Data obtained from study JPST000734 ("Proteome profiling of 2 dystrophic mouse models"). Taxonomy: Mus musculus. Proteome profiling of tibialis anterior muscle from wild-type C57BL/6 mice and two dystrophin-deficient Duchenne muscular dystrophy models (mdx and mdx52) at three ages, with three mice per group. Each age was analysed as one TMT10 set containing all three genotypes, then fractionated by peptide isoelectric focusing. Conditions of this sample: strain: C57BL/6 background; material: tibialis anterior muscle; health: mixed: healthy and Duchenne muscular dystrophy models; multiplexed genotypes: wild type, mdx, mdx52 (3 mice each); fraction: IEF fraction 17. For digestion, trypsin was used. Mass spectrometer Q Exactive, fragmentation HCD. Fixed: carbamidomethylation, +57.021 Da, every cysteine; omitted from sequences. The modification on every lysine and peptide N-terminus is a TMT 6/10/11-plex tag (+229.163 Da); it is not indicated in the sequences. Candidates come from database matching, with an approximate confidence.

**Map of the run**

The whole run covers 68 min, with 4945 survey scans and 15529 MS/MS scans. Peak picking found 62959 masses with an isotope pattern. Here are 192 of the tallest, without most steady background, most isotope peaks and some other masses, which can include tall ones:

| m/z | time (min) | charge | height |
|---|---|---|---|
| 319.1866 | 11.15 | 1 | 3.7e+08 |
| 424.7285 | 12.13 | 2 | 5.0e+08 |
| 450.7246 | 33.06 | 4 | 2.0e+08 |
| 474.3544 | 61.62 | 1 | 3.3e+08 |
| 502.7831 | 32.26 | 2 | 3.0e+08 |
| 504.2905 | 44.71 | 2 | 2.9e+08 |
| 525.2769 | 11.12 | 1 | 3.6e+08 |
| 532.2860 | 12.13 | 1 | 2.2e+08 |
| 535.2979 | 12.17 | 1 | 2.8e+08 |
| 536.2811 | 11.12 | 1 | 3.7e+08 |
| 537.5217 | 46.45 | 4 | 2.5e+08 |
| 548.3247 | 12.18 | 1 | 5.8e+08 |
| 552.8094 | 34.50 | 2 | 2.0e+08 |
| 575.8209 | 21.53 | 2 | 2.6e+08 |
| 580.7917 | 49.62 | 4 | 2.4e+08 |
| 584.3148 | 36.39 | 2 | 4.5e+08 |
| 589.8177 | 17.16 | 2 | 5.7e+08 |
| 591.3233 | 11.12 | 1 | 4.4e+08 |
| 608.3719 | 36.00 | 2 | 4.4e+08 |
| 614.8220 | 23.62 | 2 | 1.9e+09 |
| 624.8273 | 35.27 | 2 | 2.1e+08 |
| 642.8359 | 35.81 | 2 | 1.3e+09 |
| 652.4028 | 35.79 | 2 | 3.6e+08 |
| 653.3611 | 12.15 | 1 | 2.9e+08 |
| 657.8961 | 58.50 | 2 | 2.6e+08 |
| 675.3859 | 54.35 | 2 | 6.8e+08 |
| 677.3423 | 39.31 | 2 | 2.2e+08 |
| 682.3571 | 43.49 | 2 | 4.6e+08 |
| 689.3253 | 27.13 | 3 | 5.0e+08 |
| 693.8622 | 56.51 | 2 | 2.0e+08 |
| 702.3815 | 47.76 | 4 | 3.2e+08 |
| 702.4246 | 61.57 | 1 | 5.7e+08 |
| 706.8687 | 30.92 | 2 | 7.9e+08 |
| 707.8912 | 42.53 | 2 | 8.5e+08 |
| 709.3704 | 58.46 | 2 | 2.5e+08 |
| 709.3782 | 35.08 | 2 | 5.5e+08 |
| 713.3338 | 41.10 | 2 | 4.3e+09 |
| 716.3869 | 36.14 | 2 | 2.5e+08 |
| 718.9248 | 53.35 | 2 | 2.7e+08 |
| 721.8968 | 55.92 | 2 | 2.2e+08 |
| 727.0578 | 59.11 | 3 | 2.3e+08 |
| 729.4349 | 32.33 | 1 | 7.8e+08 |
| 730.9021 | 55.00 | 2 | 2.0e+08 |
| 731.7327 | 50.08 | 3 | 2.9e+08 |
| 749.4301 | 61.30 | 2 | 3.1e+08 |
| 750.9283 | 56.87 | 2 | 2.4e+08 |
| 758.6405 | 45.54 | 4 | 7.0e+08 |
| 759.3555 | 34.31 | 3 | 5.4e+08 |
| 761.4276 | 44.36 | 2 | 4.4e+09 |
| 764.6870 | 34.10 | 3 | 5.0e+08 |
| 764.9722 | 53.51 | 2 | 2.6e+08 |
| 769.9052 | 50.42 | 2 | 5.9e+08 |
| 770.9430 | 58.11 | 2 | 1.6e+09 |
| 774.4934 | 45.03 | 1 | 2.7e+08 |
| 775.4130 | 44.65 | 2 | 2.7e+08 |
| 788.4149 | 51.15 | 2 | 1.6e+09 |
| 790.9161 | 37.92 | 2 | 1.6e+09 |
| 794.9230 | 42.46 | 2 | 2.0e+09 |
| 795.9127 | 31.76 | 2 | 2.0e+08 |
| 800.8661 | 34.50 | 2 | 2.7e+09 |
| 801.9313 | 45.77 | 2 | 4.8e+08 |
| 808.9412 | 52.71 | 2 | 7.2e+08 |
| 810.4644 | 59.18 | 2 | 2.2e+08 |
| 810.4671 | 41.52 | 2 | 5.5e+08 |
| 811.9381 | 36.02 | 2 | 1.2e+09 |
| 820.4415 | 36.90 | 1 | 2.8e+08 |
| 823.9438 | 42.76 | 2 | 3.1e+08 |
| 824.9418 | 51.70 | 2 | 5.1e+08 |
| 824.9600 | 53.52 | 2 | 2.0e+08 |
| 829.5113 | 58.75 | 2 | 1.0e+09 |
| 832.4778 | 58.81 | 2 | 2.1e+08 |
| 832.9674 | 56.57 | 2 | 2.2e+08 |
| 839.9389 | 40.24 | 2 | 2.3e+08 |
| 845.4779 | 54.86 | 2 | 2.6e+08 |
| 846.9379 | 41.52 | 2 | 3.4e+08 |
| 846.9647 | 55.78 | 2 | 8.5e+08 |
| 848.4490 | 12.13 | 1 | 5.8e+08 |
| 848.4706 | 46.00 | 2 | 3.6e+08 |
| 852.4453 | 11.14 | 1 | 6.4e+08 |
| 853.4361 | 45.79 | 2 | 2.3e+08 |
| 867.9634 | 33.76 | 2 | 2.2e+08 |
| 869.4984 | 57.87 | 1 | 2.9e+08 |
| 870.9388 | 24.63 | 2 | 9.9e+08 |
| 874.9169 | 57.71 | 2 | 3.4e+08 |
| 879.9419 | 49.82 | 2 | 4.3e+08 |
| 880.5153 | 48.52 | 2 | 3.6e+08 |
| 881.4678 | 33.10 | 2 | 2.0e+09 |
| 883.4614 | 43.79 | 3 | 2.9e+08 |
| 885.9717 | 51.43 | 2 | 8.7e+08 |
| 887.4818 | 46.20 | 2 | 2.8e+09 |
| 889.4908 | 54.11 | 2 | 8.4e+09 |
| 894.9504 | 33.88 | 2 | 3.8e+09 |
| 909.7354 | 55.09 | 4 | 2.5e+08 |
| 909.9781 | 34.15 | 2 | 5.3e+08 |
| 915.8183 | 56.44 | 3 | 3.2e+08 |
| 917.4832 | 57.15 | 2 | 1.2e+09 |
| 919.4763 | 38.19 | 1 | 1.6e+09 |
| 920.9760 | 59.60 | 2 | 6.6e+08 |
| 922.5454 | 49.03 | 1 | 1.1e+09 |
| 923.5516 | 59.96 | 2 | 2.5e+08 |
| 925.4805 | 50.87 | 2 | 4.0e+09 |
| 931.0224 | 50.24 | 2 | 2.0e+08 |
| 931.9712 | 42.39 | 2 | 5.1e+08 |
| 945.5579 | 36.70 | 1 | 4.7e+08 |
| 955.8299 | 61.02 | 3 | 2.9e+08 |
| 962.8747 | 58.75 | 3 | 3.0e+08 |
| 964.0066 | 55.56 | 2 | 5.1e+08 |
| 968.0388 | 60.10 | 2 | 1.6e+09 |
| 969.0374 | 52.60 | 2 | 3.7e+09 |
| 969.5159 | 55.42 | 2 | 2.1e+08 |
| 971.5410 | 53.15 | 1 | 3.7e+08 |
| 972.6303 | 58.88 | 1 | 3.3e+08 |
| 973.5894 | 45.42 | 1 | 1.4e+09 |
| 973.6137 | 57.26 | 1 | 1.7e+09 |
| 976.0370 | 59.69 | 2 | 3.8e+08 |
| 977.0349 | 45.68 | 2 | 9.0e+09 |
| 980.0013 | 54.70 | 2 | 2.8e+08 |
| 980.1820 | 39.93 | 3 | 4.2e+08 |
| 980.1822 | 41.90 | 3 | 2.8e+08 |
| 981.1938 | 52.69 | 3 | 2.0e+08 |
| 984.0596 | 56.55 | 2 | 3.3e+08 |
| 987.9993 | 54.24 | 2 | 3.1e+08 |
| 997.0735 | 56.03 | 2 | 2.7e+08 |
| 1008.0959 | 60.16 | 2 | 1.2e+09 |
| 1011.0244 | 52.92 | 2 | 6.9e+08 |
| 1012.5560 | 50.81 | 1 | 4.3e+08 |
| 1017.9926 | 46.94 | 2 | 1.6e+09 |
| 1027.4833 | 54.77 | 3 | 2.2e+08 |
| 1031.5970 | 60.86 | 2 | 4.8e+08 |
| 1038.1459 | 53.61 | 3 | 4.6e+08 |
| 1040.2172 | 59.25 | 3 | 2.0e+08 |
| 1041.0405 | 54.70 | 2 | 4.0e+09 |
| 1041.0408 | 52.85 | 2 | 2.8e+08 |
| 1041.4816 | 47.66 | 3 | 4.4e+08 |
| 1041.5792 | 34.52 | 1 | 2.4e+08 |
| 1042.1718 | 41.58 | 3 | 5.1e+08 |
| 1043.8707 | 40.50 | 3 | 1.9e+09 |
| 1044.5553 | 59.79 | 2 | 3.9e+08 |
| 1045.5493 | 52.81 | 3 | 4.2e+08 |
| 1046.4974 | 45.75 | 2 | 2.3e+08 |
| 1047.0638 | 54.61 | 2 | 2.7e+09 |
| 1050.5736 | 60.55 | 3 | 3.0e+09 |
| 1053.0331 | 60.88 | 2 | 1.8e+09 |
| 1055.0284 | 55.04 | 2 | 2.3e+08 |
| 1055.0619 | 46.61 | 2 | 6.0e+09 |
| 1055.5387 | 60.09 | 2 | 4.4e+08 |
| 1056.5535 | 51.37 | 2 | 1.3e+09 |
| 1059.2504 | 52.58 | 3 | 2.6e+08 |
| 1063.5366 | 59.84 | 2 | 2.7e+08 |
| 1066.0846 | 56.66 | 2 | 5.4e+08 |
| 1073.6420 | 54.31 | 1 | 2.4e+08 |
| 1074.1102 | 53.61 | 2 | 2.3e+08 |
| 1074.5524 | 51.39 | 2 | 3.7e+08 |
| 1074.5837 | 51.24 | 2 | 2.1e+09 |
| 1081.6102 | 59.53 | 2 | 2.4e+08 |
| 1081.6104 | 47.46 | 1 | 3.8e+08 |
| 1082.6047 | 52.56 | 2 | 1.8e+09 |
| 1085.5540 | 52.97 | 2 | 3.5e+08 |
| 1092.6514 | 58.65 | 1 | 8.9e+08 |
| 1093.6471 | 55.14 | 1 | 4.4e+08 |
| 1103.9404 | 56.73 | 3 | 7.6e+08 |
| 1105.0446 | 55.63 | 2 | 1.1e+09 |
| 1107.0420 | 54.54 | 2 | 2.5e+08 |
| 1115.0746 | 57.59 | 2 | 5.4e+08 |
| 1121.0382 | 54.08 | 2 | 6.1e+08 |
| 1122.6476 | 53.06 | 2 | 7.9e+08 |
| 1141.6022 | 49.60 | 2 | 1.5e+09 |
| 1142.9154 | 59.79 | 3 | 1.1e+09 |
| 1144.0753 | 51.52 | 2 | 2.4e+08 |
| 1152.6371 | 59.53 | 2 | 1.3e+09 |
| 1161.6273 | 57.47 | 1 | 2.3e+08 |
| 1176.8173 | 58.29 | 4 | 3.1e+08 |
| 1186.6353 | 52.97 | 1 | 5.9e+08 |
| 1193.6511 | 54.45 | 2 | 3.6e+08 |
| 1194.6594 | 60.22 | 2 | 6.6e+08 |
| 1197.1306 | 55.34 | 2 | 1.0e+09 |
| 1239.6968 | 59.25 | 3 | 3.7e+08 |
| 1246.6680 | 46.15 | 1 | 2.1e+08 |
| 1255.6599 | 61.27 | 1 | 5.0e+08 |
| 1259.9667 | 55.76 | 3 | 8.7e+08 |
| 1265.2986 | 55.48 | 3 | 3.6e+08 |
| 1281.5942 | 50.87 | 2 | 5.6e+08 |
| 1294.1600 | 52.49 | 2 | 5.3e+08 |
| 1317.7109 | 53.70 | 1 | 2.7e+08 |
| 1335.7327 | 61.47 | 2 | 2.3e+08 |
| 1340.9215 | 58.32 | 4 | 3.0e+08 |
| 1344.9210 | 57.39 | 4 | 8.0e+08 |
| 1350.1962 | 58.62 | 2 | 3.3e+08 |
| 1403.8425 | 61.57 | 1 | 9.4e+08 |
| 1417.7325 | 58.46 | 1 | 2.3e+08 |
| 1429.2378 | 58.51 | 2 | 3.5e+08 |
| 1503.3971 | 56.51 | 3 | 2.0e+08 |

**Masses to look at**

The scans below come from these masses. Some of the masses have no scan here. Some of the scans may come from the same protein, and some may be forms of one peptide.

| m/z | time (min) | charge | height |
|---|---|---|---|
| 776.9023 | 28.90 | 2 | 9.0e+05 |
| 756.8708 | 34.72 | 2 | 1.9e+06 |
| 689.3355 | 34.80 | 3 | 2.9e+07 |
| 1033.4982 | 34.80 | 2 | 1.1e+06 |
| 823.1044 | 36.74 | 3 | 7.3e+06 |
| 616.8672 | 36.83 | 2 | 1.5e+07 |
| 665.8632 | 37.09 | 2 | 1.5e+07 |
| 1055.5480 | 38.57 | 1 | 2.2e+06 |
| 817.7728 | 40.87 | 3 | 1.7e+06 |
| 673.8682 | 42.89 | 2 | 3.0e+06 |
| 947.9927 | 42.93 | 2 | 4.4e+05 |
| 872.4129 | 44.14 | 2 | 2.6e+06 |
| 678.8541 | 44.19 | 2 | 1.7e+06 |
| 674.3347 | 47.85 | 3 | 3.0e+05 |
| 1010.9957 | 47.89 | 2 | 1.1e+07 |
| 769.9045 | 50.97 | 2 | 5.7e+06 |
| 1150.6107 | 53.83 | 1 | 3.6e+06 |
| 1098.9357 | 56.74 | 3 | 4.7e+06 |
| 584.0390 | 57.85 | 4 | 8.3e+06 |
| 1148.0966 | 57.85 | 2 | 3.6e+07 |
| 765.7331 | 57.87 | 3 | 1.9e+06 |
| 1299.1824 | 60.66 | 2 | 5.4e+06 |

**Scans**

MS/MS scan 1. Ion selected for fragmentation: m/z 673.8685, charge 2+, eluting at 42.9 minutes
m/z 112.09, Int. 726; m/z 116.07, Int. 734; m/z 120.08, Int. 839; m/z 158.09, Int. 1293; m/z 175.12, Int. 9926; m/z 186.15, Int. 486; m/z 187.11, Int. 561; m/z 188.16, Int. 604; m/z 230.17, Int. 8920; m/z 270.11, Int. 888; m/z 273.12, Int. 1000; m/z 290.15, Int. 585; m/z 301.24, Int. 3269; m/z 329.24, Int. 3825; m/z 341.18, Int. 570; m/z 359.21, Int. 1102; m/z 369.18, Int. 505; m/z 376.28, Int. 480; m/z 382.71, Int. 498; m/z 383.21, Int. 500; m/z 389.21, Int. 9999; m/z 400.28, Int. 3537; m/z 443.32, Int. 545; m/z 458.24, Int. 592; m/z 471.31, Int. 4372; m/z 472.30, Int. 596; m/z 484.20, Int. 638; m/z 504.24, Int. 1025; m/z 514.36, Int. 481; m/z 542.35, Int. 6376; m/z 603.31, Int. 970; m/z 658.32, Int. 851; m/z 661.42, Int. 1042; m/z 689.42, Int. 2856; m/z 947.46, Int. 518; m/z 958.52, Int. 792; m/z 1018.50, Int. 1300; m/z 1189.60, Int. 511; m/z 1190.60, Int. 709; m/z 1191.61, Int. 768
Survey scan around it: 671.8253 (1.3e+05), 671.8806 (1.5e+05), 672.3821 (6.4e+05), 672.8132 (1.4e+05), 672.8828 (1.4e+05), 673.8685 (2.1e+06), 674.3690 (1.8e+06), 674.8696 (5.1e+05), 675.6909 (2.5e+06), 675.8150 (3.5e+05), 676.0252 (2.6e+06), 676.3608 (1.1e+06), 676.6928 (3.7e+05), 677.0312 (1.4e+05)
Rank 1: VAAAFPGDVDR (prob. 99%)
Protein: Glycogen phosphorylase, muscle form (Pygm, Q9WUB3)
Labelled peaks: 112.09 imm. R-NH3, 120.08 imm. F, 158.09 y1-NH3, 175.12 y1, 230.17 intact tag, 270.11 int(PGD), 273.12 y2-NH3, 290.15 y2, 301.24 a1, 329.24 b1, 369.18 int(PGDV), 389.21 y3, 400.28 b2, 443.32 a3, 471.31 b3, 484.20 int(PGDVD), 504.24 y4, 514.36 a4, 542.35 b4, 658.32 y6, 661.42 a5, 689.42 b5, 947.46 y9, 958.52 b8, 1018.50 y10

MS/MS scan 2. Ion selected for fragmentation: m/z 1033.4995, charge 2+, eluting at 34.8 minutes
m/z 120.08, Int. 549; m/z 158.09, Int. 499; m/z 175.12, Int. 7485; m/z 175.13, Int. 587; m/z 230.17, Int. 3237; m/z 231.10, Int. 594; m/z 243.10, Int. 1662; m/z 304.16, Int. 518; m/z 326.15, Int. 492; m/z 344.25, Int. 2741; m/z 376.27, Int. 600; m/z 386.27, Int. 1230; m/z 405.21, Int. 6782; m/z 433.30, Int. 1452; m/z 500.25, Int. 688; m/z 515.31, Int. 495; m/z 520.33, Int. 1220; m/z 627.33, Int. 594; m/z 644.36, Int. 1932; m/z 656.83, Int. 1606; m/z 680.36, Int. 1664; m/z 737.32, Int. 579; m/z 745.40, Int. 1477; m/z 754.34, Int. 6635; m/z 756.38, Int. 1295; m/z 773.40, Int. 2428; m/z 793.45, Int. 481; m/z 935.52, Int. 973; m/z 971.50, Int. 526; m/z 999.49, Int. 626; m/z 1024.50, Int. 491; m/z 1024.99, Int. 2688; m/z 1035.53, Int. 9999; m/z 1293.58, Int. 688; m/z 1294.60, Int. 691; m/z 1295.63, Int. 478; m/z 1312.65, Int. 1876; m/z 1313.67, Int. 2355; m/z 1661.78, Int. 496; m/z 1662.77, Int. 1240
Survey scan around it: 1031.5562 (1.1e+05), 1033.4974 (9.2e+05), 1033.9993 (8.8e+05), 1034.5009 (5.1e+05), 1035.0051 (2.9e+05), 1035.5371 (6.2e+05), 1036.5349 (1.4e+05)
Rank 1: REEEPEVVDSFDTER (prob. 99%)
Protein: Large ribosomal subunit protein mL55 (Mrpl55, Q9CZ83)
Labelled peaks: 120.08 imm. F, 158.09 y1-NH3, 175.12 y1, 230.17 intact tag, 231.10 int(TE), 304.16 y2, 386.27 b1, 405.21 y3, 515.31 b2, 627.33 b3-NH3, 644.36 b3, 656.83 b9^2, 737.32 y6-NH3, 745.40 a4, 754.34 y6, 756.38 b4-NH3, 773.40 b4, 971.50 a6, 999.49 b6, 1024.50 parent-H2O^2, 1024.99 parent-NH3^2, 1293.58 y11, 1295.63 b9-NH3, 1312.65 b9, 1313.67 b9 M+1, 1661.78 b12

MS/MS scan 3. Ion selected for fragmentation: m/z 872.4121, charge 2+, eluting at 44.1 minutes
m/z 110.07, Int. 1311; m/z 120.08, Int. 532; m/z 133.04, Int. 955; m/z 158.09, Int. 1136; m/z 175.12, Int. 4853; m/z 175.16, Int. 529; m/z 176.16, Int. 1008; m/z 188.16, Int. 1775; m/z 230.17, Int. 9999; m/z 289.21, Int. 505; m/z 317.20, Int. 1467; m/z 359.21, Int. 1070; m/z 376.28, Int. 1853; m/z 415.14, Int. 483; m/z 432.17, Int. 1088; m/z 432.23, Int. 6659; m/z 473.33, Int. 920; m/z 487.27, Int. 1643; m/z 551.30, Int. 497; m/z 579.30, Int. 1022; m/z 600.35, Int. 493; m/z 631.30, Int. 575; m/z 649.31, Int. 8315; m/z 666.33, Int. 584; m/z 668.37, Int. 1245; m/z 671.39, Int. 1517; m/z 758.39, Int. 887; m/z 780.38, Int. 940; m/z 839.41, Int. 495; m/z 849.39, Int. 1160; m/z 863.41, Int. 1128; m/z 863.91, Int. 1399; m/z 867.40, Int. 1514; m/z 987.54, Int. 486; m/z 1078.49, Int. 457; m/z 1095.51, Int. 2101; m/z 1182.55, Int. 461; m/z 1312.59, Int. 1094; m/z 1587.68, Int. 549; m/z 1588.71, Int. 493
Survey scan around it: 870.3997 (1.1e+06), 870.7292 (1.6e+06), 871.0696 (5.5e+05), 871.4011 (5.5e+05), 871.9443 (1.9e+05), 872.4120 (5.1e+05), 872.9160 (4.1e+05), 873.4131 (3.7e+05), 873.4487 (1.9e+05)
Rank 1: SDFSNSLDSLCNR (prob. 99%)
Protein: Mediator of RNA polymerase II transcription subunit 12 (Med12, A2AGH6)
Labelled peaks: 120.08 imm. F, 133.04 imm. C(cam), 158.09 y1-NH3, 175.12 y1, 230.17 intact tag, 289.21 a1, 317.20 b1, 432.17 y3-NH3, 432.23 b2, 551.30 a3, 579.30 b3, 631.30 y5-H2O, 649.31 y5, 666.33 b4, 780.38 b5, 839.41 a6, 849.39 b6-H2O, 863.41 parent-H2O^2, 863.91 parent-NH3^2, 867.40 b6, 1078.49 y9, 1095.51 b8, 1182.55 b9, 1312.59 y11

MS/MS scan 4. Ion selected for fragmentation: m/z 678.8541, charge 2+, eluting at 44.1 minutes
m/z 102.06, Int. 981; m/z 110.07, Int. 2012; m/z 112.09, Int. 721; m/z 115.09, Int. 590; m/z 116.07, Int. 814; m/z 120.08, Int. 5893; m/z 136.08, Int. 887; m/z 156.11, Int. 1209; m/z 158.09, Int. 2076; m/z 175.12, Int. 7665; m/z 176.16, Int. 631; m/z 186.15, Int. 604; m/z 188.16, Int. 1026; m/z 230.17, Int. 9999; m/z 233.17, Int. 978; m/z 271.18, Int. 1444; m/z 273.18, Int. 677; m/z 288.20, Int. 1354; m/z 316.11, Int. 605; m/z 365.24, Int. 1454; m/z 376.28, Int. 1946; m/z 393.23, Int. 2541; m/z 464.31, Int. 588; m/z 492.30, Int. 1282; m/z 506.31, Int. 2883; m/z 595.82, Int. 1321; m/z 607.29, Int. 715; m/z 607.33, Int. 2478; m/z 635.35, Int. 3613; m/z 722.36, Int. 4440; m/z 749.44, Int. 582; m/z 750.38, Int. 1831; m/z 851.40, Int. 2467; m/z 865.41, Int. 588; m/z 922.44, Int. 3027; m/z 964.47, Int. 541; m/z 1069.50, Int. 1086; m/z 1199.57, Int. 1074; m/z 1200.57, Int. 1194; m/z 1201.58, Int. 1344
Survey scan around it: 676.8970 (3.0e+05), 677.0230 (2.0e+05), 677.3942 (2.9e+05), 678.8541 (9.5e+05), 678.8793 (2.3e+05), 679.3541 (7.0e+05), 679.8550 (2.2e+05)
Rank 1: YVDDEAFIR (prob. 99%)
Protein: Glycogen phosphorylase, muscle form (Pygm, Q9WUB3)
Labelled peaks: 102.06 imm. E, 112.09 imm. R-NH3, 120.08 imm. F, 136.08 imm. Y, 158.09 y1-NH3, 175.12 y1, 230.17 intact tag, 271.18 y2-NH3, 288.20 y2, 316.11 int(DEA), 365.24 a1, 393.23 b1, 464.31 a2, 492.30 b2, 506.31 y4, 607.33 b3, 635.35 y5, 722.36 b4, 750.38 y6, 851.40 b5, 865.41 y7, 922.44 b6, 964.47 y8, 1069.50 b7

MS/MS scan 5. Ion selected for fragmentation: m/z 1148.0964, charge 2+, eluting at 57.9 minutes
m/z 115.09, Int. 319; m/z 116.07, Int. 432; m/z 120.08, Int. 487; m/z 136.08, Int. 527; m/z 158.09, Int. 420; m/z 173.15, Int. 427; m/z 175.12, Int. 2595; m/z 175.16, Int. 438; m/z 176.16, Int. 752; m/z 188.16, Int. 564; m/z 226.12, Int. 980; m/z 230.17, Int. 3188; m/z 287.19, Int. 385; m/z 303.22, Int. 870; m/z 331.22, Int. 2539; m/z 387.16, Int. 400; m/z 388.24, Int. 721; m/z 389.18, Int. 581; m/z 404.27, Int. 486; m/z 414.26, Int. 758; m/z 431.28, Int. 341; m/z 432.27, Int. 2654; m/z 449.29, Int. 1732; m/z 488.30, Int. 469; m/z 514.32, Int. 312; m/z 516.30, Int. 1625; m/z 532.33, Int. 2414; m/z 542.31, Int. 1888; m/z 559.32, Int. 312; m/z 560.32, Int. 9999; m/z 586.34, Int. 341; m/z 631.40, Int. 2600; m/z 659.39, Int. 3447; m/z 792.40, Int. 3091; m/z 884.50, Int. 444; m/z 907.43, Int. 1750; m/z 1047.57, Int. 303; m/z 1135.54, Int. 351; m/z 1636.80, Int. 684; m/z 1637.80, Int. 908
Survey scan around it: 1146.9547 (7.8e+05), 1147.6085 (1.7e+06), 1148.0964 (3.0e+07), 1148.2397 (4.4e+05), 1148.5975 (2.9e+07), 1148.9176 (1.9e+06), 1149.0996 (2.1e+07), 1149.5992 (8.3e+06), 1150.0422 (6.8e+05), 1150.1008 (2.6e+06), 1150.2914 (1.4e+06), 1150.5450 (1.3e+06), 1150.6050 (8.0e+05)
Rank 1: TTQVPQYILDDFIQNDR (prob. 99%)
Protein: ATP-dependent RNA helicase A (Dhx9, O70133)
Labelled peaks: 120.08 imm. F, 136.08 imm. Y, 158.09 y1-NH3, 175.12 y1, 226.12 int(PQ), 230.17 intact tag, 303.22 a1, 331.22 b1, 387.16 y3-NH3, 389.18 int(PQY), 404.27 a2, 414.26 b2-H2O, 432.27 b2, 532.33 a3, 542.31 b3-H2O, 560.32 b3, 631.40 a4, 659.39 b4, 792.40 y6, 884.50 b6, 907.43 y7, 1047.57 b7, 1135.54 y9, 1636.80 y13, 1637.80 y13 M+1

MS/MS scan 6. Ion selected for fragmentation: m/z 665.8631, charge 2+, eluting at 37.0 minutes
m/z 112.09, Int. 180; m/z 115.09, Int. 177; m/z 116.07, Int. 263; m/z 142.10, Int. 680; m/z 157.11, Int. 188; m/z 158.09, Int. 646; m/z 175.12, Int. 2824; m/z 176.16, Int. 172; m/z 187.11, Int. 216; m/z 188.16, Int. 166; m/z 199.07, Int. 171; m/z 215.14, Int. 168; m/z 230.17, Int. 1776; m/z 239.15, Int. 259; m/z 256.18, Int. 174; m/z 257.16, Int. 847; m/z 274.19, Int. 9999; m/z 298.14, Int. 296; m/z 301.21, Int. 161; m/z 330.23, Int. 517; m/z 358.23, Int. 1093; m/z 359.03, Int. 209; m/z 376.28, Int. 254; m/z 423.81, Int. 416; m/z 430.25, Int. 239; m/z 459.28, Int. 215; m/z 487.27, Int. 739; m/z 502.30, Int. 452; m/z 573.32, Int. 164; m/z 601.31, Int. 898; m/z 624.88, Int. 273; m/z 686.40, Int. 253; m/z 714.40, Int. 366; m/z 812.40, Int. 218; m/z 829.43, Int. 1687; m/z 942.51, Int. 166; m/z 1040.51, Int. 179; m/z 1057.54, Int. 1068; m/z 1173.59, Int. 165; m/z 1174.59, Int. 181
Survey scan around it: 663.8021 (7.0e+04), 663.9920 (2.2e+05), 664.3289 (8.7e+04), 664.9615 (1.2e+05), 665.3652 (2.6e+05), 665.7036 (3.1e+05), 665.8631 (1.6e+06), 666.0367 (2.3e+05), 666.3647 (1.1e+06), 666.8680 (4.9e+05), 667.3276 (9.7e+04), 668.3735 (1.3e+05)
Rank 1: QENLDIDVR (prob. 99%)
Protein: N6-Methyl-AMP deaminase (Mapda, Q80SY6)
Labelled peaks: 112.09 imm. R-NH3, 157.11 y1-H2O, 158.09 y1-NH3, 175.12 y1, 230.17 intact tag, 256.18 y2-H2O, 257.16 y2-NH3, 274.19 y2, 330.23 a1, 358.23 b1, 459.28 a2, 487.27 b2, 502.30 y4, 573.32 a3, 601.31 b3, 686.40 a4, 714.40 b4, 812.40 b5-NH3, 829.43 b5, 942.51 b6, 1040.51 b7-NH3, 1057.54 b7

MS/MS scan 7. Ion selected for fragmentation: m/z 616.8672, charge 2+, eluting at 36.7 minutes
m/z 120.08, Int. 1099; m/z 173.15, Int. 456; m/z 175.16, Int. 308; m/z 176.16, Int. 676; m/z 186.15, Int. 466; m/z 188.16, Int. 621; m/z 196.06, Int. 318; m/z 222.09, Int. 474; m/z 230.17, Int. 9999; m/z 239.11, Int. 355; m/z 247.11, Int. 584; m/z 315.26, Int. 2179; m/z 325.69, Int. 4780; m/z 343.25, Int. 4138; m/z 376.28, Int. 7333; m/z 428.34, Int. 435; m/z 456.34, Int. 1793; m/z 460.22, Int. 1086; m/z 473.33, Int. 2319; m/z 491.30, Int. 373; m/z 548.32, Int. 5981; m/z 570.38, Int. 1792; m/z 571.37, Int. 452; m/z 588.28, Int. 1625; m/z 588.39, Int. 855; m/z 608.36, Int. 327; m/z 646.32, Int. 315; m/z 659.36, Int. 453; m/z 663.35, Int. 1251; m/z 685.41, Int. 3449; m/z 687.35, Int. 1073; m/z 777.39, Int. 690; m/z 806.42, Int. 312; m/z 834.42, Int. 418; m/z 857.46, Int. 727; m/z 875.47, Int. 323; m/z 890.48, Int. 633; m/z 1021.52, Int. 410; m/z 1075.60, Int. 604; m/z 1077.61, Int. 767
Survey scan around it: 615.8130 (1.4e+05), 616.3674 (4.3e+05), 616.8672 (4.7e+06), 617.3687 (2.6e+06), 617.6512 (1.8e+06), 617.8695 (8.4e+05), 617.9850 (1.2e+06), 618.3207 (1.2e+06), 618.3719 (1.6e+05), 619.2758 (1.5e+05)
Rank 1: LLNN(+0.98)GDK (prob. 99%)
Protein: NADH dehydrogenase [ubiquinone] iron-sulfur protein 8, mitochondrial (Ndufs8, Q8K3J1)
Labelled peaks: 230.17 intact tag, 315.26 a1, 343.25 b1, 376.28 y1, 428.34 a2, 456.34 b2, 491.30 y2, 548.32 y3, 570.38 b3, 608.36 parent-NH3^2, 646.32 y4-NH3, 663.35 y4, 685.41 b4, 777.39 y5, 857.46 b6, 890.48 y6

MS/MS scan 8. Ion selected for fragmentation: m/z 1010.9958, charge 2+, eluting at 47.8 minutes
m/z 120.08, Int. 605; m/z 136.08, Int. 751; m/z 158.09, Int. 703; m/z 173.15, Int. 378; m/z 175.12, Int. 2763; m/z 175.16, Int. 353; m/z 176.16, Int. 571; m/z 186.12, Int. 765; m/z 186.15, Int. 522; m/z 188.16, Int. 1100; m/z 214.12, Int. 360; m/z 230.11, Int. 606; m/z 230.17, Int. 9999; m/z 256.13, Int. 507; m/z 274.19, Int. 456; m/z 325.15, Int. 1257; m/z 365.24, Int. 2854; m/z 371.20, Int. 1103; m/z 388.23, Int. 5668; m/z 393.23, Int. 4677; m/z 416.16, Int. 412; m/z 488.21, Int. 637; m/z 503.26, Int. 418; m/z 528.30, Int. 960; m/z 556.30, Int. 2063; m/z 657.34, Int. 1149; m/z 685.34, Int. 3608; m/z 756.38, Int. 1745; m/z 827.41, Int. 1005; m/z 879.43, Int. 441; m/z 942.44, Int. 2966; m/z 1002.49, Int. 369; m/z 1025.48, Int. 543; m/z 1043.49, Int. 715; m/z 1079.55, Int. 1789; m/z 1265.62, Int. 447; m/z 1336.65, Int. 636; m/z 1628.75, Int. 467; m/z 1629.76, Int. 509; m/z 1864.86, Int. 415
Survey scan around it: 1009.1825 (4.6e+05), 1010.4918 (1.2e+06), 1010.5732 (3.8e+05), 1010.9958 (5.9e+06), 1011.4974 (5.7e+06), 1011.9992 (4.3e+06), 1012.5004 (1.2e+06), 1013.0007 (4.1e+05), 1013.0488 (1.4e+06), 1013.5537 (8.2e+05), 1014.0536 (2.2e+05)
Rank 1: YYEAADTVTQFDNVR (prob. 99%)
Protein: SWI/SNF complex subunit SMARCC2 (Smarcc2, Q6PDG5)
Labelled peaks: 120.08 imm. F, 136.08 imm. Y, 158.09 y1-NH3, 175.12 y1, 186.12 int(NV-CO), 214.12 int(NV), 230.11 int(TQ), 230.17 intact tag, 274.19 y2, 365.24 a1, 371.20 y3-NH3, 388.23 y3, 393.23 b1, 503.26 y4, 528.30 a2, 556.30 b2, 657.34 a3, 685.34 b3, 756.38 b4, 827.41 b5, 879.43 y7, 942.44 b6, 1002.49 parent-NH3^2, 1025.48 b7-H2O, 1043.49 b7, 1079.55 y9, 1265.62 y11, 1336.65 y12, 1628.75 y14, 1629.76 y14 M+1

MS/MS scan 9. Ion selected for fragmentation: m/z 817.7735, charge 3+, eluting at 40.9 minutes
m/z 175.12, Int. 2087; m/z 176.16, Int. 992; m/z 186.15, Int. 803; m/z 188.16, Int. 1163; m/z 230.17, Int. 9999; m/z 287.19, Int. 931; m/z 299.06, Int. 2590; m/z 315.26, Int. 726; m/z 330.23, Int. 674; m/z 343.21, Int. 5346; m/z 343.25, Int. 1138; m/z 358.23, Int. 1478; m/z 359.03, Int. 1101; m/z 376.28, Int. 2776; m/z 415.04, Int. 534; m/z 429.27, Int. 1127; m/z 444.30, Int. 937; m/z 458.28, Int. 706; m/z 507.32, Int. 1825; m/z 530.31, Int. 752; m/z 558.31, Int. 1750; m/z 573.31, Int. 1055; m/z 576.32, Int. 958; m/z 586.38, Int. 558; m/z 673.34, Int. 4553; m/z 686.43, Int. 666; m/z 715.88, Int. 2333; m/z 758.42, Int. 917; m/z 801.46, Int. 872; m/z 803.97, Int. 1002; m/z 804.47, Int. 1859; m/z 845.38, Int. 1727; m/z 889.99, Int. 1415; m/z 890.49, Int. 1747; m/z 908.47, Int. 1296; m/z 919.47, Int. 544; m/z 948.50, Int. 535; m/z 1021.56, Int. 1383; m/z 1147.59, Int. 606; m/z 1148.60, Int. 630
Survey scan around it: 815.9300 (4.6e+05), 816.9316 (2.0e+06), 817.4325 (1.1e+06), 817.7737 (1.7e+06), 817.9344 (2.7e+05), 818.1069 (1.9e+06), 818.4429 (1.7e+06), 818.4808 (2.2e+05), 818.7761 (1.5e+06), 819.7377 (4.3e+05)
Rank 1: GAAEDGDKLDIGNTEMK (prob. 99%)
Protein: B-cell receptor-associated protein 31 (Bcap31, Q61335)
Labelled peaks: 230.17 intact tag, 287.19 b1, 330.23 a2, 358.23 b2, 376.28 y1, 429.27 b3, 507.32 y2, 530.31 a4, 558.31 b4, 673.34 b5, 715.88 b10^2, 803.97 y10^2, 804.47 y10^2 M+1, 845.38 b7, 889.99 y12^2, 890.49 y12^2 M+1, 908.47 y6, 1021.56 y7

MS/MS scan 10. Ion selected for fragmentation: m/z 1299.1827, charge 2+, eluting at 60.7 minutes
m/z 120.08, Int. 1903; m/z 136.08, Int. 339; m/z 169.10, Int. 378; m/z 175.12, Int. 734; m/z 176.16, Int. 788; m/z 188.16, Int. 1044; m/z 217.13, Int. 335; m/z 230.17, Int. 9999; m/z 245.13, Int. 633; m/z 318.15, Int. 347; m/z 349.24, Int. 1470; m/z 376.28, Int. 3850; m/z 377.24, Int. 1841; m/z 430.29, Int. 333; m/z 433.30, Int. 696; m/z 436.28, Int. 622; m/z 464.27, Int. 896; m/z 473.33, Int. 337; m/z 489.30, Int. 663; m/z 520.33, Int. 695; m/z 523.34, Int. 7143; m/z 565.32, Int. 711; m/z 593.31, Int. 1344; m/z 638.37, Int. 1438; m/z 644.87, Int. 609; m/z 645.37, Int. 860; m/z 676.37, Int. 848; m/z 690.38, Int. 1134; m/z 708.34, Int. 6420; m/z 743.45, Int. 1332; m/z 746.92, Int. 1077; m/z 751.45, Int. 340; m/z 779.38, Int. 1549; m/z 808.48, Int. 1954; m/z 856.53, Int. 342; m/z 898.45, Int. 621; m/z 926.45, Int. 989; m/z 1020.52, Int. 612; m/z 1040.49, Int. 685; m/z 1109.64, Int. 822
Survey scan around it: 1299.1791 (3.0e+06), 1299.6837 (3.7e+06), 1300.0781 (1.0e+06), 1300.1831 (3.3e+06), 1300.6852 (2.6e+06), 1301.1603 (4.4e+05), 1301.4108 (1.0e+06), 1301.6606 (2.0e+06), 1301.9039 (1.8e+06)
Rank 1: FSEDAFNSTFISTIGIDFK (prob. 99%)
Protein: Ras-related protein Rab-8A (Rab8a, P55258)
Labelled peaks: 120.08 imm. F, 230.17 intact tag, 349.24 a1, 376.28 y1, 377.24 b1, 436.28 a2, 464.27 b2, 523.34 y2, 565.32 a3, 593.31 b3, 638.37 y3, 708.34 b4, 751.45 y4, 779.38 b5, 808.48 y5, 898.45 a6, 926.45 b6, 1040.49 b7, 1109.64 y8

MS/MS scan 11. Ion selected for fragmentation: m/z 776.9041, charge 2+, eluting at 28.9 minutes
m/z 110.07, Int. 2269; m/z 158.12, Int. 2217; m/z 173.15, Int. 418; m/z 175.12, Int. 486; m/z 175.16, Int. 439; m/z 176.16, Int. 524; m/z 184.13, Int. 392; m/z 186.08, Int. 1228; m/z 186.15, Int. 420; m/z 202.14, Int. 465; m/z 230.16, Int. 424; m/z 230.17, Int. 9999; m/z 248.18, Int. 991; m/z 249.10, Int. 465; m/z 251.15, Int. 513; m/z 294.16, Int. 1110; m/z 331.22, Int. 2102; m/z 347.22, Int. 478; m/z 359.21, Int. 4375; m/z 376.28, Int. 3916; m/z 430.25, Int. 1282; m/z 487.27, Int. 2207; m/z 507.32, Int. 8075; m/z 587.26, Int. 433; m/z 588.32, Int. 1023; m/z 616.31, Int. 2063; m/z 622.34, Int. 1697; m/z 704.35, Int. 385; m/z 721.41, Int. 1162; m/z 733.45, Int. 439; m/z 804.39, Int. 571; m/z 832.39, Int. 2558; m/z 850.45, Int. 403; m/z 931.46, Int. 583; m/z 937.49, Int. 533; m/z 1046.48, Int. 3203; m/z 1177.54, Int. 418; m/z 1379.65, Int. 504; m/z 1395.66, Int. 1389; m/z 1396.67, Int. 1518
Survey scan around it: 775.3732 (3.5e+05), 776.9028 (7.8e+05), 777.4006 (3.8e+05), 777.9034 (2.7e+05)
Rank 1: EQESEVDMK (prob. 99%)
Protein: NADH dehydrogenase [ubiquinone] iron-sulfur protein 8, mitochondrial (Ndufs8, Q8K3J1)
Labelled peaks: 230.17 intact tag, 331.22 a1, 359.21 b1, 376.28 y1, 487.27 b2, 507.32 y2, 588.32 a3, 616.31 b3, 622.34 y3, 721.41 y4, 804.39 a5, 832.39 b5, 850.45 y5, 931.46 b6, 937.49 y6, 1046.48 b7

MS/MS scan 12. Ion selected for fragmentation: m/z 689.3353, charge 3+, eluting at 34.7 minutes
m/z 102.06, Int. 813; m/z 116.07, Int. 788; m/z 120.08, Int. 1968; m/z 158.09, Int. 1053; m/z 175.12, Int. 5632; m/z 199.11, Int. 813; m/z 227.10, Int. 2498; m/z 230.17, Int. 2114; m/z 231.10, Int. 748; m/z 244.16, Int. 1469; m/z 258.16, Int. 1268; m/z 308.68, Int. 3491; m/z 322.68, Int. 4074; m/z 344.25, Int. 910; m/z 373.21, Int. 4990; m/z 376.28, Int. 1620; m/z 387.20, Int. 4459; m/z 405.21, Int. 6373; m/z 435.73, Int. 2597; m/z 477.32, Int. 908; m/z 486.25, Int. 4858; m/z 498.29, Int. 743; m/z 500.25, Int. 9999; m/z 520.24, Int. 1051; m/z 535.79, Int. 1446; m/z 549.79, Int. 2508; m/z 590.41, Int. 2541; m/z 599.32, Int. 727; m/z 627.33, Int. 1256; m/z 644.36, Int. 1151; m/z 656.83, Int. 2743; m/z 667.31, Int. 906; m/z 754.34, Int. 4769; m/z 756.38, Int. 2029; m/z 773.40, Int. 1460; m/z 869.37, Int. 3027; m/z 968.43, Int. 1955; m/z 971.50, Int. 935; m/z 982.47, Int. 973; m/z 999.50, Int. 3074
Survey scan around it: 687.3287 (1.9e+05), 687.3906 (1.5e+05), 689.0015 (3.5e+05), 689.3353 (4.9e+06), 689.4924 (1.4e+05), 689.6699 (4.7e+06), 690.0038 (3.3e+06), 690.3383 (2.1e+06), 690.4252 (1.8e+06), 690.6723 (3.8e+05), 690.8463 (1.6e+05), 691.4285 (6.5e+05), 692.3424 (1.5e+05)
The same neutral mass as scan 2, in a different charge state and at about the same time. The peaks in common include scan 2's b3, b4, b6, b9^2, y1, y3 and y6.
Rank 1: REEEPEVVDSFDTER (prob. 99%)
Protein: Large ribosomal subunit protein mL55 (Mrpl55, Q9CZ83)
Labelled peaks: 102.06 imm. E, 120.08 imm. F, 158.09 y1-NH3, 175.12 y1, 199.11 int(EP-CO), 227.10 int(EP), 230.17 intact tag, 231.10 int(TE), 258.16 b2^2, 322.68 b3^2, 387.20 b4^2, 405.21 y3, 435.73 b5^2, 498.29 b2-NH3, 500.25 b6^2, 520.24 y4, 549.79 b7^2, 599.32 b8^2, 627.33 b3-NH3, 644.36 b3, 656.83 b9^2, 667.31 y5, 754.34 y6, 756.38 b4-NH3, 773.40 b4, 869.37 y7, 968.43 y8, 971.50 a6, 982.47 b6-NH3, 999.50 b6

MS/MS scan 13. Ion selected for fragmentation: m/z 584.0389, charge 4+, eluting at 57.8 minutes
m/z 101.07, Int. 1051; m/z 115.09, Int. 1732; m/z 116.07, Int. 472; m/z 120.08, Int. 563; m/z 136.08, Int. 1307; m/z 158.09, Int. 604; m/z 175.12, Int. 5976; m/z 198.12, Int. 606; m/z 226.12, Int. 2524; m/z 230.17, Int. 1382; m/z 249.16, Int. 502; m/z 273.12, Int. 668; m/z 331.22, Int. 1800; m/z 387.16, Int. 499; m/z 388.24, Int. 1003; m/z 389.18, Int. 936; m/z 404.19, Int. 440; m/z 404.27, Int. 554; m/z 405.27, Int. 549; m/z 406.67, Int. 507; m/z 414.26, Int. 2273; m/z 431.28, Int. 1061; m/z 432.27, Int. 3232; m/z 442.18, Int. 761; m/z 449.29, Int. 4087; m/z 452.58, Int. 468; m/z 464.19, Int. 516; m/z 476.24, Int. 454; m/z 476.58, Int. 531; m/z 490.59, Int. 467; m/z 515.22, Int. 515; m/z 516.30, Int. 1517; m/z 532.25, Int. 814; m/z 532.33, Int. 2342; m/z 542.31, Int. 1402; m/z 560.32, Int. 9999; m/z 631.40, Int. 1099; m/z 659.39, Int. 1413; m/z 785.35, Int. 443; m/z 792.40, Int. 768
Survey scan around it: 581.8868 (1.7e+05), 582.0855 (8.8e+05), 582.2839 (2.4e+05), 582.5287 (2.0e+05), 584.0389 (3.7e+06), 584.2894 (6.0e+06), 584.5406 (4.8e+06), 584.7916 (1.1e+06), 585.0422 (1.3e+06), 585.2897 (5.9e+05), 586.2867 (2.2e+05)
Compared with scan 5, the neutral mass is about 37.95 Da heavier. The peaks in common include that scan's b1, b2, b3, b4, y1 and y6.
Rank 1: TTQVPQYILDDFIQNDR with a calcium ion in place of two protons (+37.947 Da) (unlocalised) (prob. 90%)
Protein: ATP-dependent RNA helicase A (Dhx9, O70133)
Labelled peaks: 101.07 imm. Q, 120.08 imm. F, 136.08 imm. Y, 158.09 y1-NH3, 175.12 y1, 198.12 int(PQ-CO), 226.12 int(PQ), 230.17 intact tag, 273.12 y2-NH3, 331.22 b1, 387.16 y3-NH3, 389.18 int(PQY), 404.19 y3, 404.27 a2, 414.26 b2-H2O, 432.27 b2, 464.19 y7-H2O^2, 515.22 y4-NH3, 532.25 y4, 532.33 a3, 542.31 b3-H2O, 560.32 b3, 631.40 a4, 659.39 b4, 792.40 y6

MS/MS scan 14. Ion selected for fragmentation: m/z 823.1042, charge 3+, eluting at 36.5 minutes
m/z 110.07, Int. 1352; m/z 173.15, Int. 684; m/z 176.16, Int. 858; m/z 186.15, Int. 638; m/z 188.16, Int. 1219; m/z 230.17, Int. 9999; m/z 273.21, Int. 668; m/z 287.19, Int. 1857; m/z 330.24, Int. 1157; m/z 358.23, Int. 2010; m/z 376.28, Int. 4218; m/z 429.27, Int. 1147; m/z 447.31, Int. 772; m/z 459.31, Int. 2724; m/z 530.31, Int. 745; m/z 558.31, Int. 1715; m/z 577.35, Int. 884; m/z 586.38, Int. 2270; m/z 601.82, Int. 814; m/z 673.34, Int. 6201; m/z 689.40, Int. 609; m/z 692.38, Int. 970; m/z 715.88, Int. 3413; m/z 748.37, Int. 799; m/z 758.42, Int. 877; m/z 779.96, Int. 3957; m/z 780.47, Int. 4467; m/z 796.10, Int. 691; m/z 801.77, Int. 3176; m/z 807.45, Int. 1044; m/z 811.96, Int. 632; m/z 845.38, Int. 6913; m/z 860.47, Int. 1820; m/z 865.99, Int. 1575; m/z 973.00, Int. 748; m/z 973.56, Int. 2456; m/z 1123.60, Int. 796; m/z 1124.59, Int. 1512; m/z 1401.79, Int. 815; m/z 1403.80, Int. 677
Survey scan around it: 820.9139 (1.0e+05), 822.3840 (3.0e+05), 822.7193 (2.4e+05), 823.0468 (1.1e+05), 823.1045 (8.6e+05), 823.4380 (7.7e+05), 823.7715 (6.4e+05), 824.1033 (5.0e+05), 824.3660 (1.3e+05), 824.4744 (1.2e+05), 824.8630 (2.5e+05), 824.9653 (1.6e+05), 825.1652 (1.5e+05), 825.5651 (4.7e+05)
Compared with scan 9, the neutral mass is about 15.99 Da heavier. The peaks in common include scan 9's b1, b2, b3, b4, b5, b7, b10^2 and y1. Moved by the same mass, divided by the ion's charge: that scan's y10^2 to 811.96.
Rank 1: GAAEDGDKLDIGNTEM(+15.99)K (prob. 99%)
Protein: B-cell receptor-associated protein 31 (Bcap31, Q61335)
Labelled peaks: 230.17 intact tag, 287.19 b1, 330.24 a2, 358.23 b2, 376.28 y1, 429.27 b3, 459.31 y2-CH4SO, 530.31 a4, 558.31 b4, 586.38 int(DKL), 601.82 b8^2, 673.34 b5, 689.40 y4-CH4SO, 715.88 b10^2, 779.96 y10-CH4SO^2, 780.47 y10-CH4SO^2 M+1, 801.77 parent-CH4SO^3, 811.96 y10^2, 845.38 b7, 860.47 y11-H2O^2, 973.00 b15^2, 973.56 y7-CH4SO

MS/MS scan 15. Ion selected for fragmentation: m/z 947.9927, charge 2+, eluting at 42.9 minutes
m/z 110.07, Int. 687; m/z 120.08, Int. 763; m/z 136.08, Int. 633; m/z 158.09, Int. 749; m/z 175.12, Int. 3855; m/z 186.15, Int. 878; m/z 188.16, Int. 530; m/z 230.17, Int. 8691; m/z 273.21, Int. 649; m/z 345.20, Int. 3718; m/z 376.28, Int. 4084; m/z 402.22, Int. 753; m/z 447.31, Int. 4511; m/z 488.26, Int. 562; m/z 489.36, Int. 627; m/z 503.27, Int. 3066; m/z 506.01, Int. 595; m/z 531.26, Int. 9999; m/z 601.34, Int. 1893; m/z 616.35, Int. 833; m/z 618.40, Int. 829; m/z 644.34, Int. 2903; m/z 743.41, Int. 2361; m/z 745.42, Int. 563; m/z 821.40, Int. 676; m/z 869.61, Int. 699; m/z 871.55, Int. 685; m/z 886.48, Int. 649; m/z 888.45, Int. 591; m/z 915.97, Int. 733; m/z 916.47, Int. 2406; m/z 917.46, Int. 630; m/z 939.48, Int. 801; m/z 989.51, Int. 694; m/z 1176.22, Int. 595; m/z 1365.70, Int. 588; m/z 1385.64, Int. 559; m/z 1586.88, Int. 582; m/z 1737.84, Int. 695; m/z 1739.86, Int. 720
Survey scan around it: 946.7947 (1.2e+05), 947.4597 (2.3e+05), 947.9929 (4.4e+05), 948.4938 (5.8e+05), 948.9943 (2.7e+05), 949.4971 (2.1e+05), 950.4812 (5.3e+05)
Rank 1: DGEIVYTGTELAQNR (prob. 99%)
Protein: E3 ubiquitin-protein ligase HERC2 (Herc2, Q4U2R1)
Labelled peaks: 136.08 imm. Y, 158.09 y1-NH3, 175.12 y1, 230.17 intact tag, 345.20 b1, 402.22 b2, 488.26 y4, 503.27 a3, 531.26 b3, 601.34 y5, 616.35 a4, 644.34 b4, 743.41 b5, 888.45 y8, 939.48 parent-NH3^2, 989.51 y9

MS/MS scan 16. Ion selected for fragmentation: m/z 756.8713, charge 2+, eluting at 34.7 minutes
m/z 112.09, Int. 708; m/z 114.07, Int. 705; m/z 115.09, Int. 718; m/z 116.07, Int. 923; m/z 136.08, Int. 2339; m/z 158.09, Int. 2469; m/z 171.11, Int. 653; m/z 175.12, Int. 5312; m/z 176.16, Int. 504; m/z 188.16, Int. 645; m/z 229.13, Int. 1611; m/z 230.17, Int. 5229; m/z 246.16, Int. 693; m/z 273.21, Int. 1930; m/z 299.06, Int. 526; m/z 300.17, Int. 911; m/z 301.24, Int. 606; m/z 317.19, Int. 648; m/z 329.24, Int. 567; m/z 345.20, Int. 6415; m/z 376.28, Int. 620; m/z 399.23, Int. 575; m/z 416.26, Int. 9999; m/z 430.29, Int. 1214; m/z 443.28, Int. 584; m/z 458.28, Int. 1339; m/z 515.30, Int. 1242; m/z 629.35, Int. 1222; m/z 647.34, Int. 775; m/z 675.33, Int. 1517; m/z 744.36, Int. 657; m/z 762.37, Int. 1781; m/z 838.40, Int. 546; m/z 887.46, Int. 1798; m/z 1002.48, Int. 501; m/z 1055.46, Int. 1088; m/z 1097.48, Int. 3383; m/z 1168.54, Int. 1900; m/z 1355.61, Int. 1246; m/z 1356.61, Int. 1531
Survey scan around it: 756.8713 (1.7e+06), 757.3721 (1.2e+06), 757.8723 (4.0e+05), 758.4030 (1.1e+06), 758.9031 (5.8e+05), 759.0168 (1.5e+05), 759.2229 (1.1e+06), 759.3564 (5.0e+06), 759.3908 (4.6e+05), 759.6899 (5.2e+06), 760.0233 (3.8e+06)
Rank 1: DLGCSYGDVAAR (prob. 99%)
Protein: Spatacsin (Spg11, Q3UHA3)
Labelled peaks: 112.09 imm. R-NH3, 136.08 imm. Y, 158.09 y1-NH3, 171.11 int(LG), 175.12 y1, 229.13 y2-NH3, 230.17 intact tag, 246.16 y2, 300.17 y3-NH3, 317.19 y3, 345.20 b1, 399.23 y4-NH3, 416.26 y4, 430.29 a2, 458.28 b2, 515.30 b3, 647.34 a4, 675.33 b4, 744.36 b5-H2O, 762.37 b5, 838.40 y8, 1055.46 y10, 1097.48 b8, 1168.54 y11

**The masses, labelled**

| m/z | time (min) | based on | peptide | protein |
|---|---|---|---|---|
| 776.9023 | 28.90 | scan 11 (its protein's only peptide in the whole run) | EQESEVDMK | Ndufs8 (rests on one peptide) |
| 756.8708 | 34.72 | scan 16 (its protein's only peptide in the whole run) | DLGCSYGDVAAR | Spg11 (rests on one peptide) |
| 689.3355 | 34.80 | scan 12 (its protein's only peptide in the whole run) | REEEPEVVDSFDTER | Mrpl55 (rests on one peptide) |
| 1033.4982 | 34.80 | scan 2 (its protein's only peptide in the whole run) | REEEPEVVDSFDTER | Mrpl55 (rests on one peptide) |
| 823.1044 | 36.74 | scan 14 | GAAEDGDKLDIGNTEM(+15.99)K | Bcap31 |
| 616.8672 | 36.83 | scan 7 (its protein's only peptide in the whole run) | LLNN(+0.98)GDK | Ndufs8 (rests on one peptide) |
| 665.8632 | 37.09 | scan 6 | QENLDIDVR | Mapda |
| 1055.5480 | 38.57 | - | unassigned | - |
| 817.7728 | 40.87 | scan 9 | GAAEDGDKLDIGNTEMK | Bcap31 |
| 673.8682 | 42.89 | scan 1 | VAAAFPGDVDR | Pygm |
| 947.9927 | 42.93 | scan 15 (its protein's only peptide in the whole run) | DGEIVYTGTELAQNR | Herc2 (rests on one peptide) |
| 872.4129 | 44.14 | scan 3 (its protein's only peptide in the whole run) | SDFSNSLDSLCNR | Med12 (rests on one peptide) |
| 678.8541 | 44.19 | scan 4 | YVDDEAFIR | Pygm |
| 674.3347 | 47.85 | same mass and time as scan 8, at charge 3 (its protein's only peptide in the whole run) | YYEAADTVTQFDNVR | Smarcc2 (rests on one peptide) |
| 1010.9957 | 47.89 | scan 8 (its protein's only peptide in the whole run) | YYEAADTVTQFDNVR | Smarcc2 (rests on one peptide) |
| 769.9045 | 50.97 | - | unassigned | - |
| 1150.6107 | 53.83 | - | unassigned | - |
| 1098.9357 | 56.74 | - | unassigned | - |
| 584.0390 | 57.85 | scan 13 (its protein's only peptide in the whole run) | TTQVPQYILDDFIQNDR with a calcium ion in place of two protons (+37.947 Da); the site is not settled | Dhx9 (rests on one peptide) |
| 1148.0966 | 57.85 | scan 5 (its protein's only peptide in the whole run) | TTQVPQYILDDFIQNDR | Dhx9 (rests on one peptide) |
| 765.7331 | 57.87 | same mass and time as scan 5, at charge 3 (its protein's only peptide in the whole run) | TTQVPQYILDDFIQNDR | Dhx9 (rests on one peptide) |
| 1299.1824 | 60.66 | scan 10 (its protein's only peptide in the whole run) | FSEDAFNSTFISTIGIDFK | Rab8a (rests on one peptide) |

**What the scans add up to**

- Scans 1 and 4: 2 peptides of Glycogen phosphorylase, muscle form (Pygm, Q9WUB3). These scans cover residues 415-425 and 525-533 of its 842 residues.
- Scans 7 and 11: 2 peptides of NADH dehydrogenase [ubiquinone] iron-sulfur protein 8, mitochondrial (Ndufs8, Q8K3J1). These scans cover residues 43-51 and 190-196 of its 212 residues.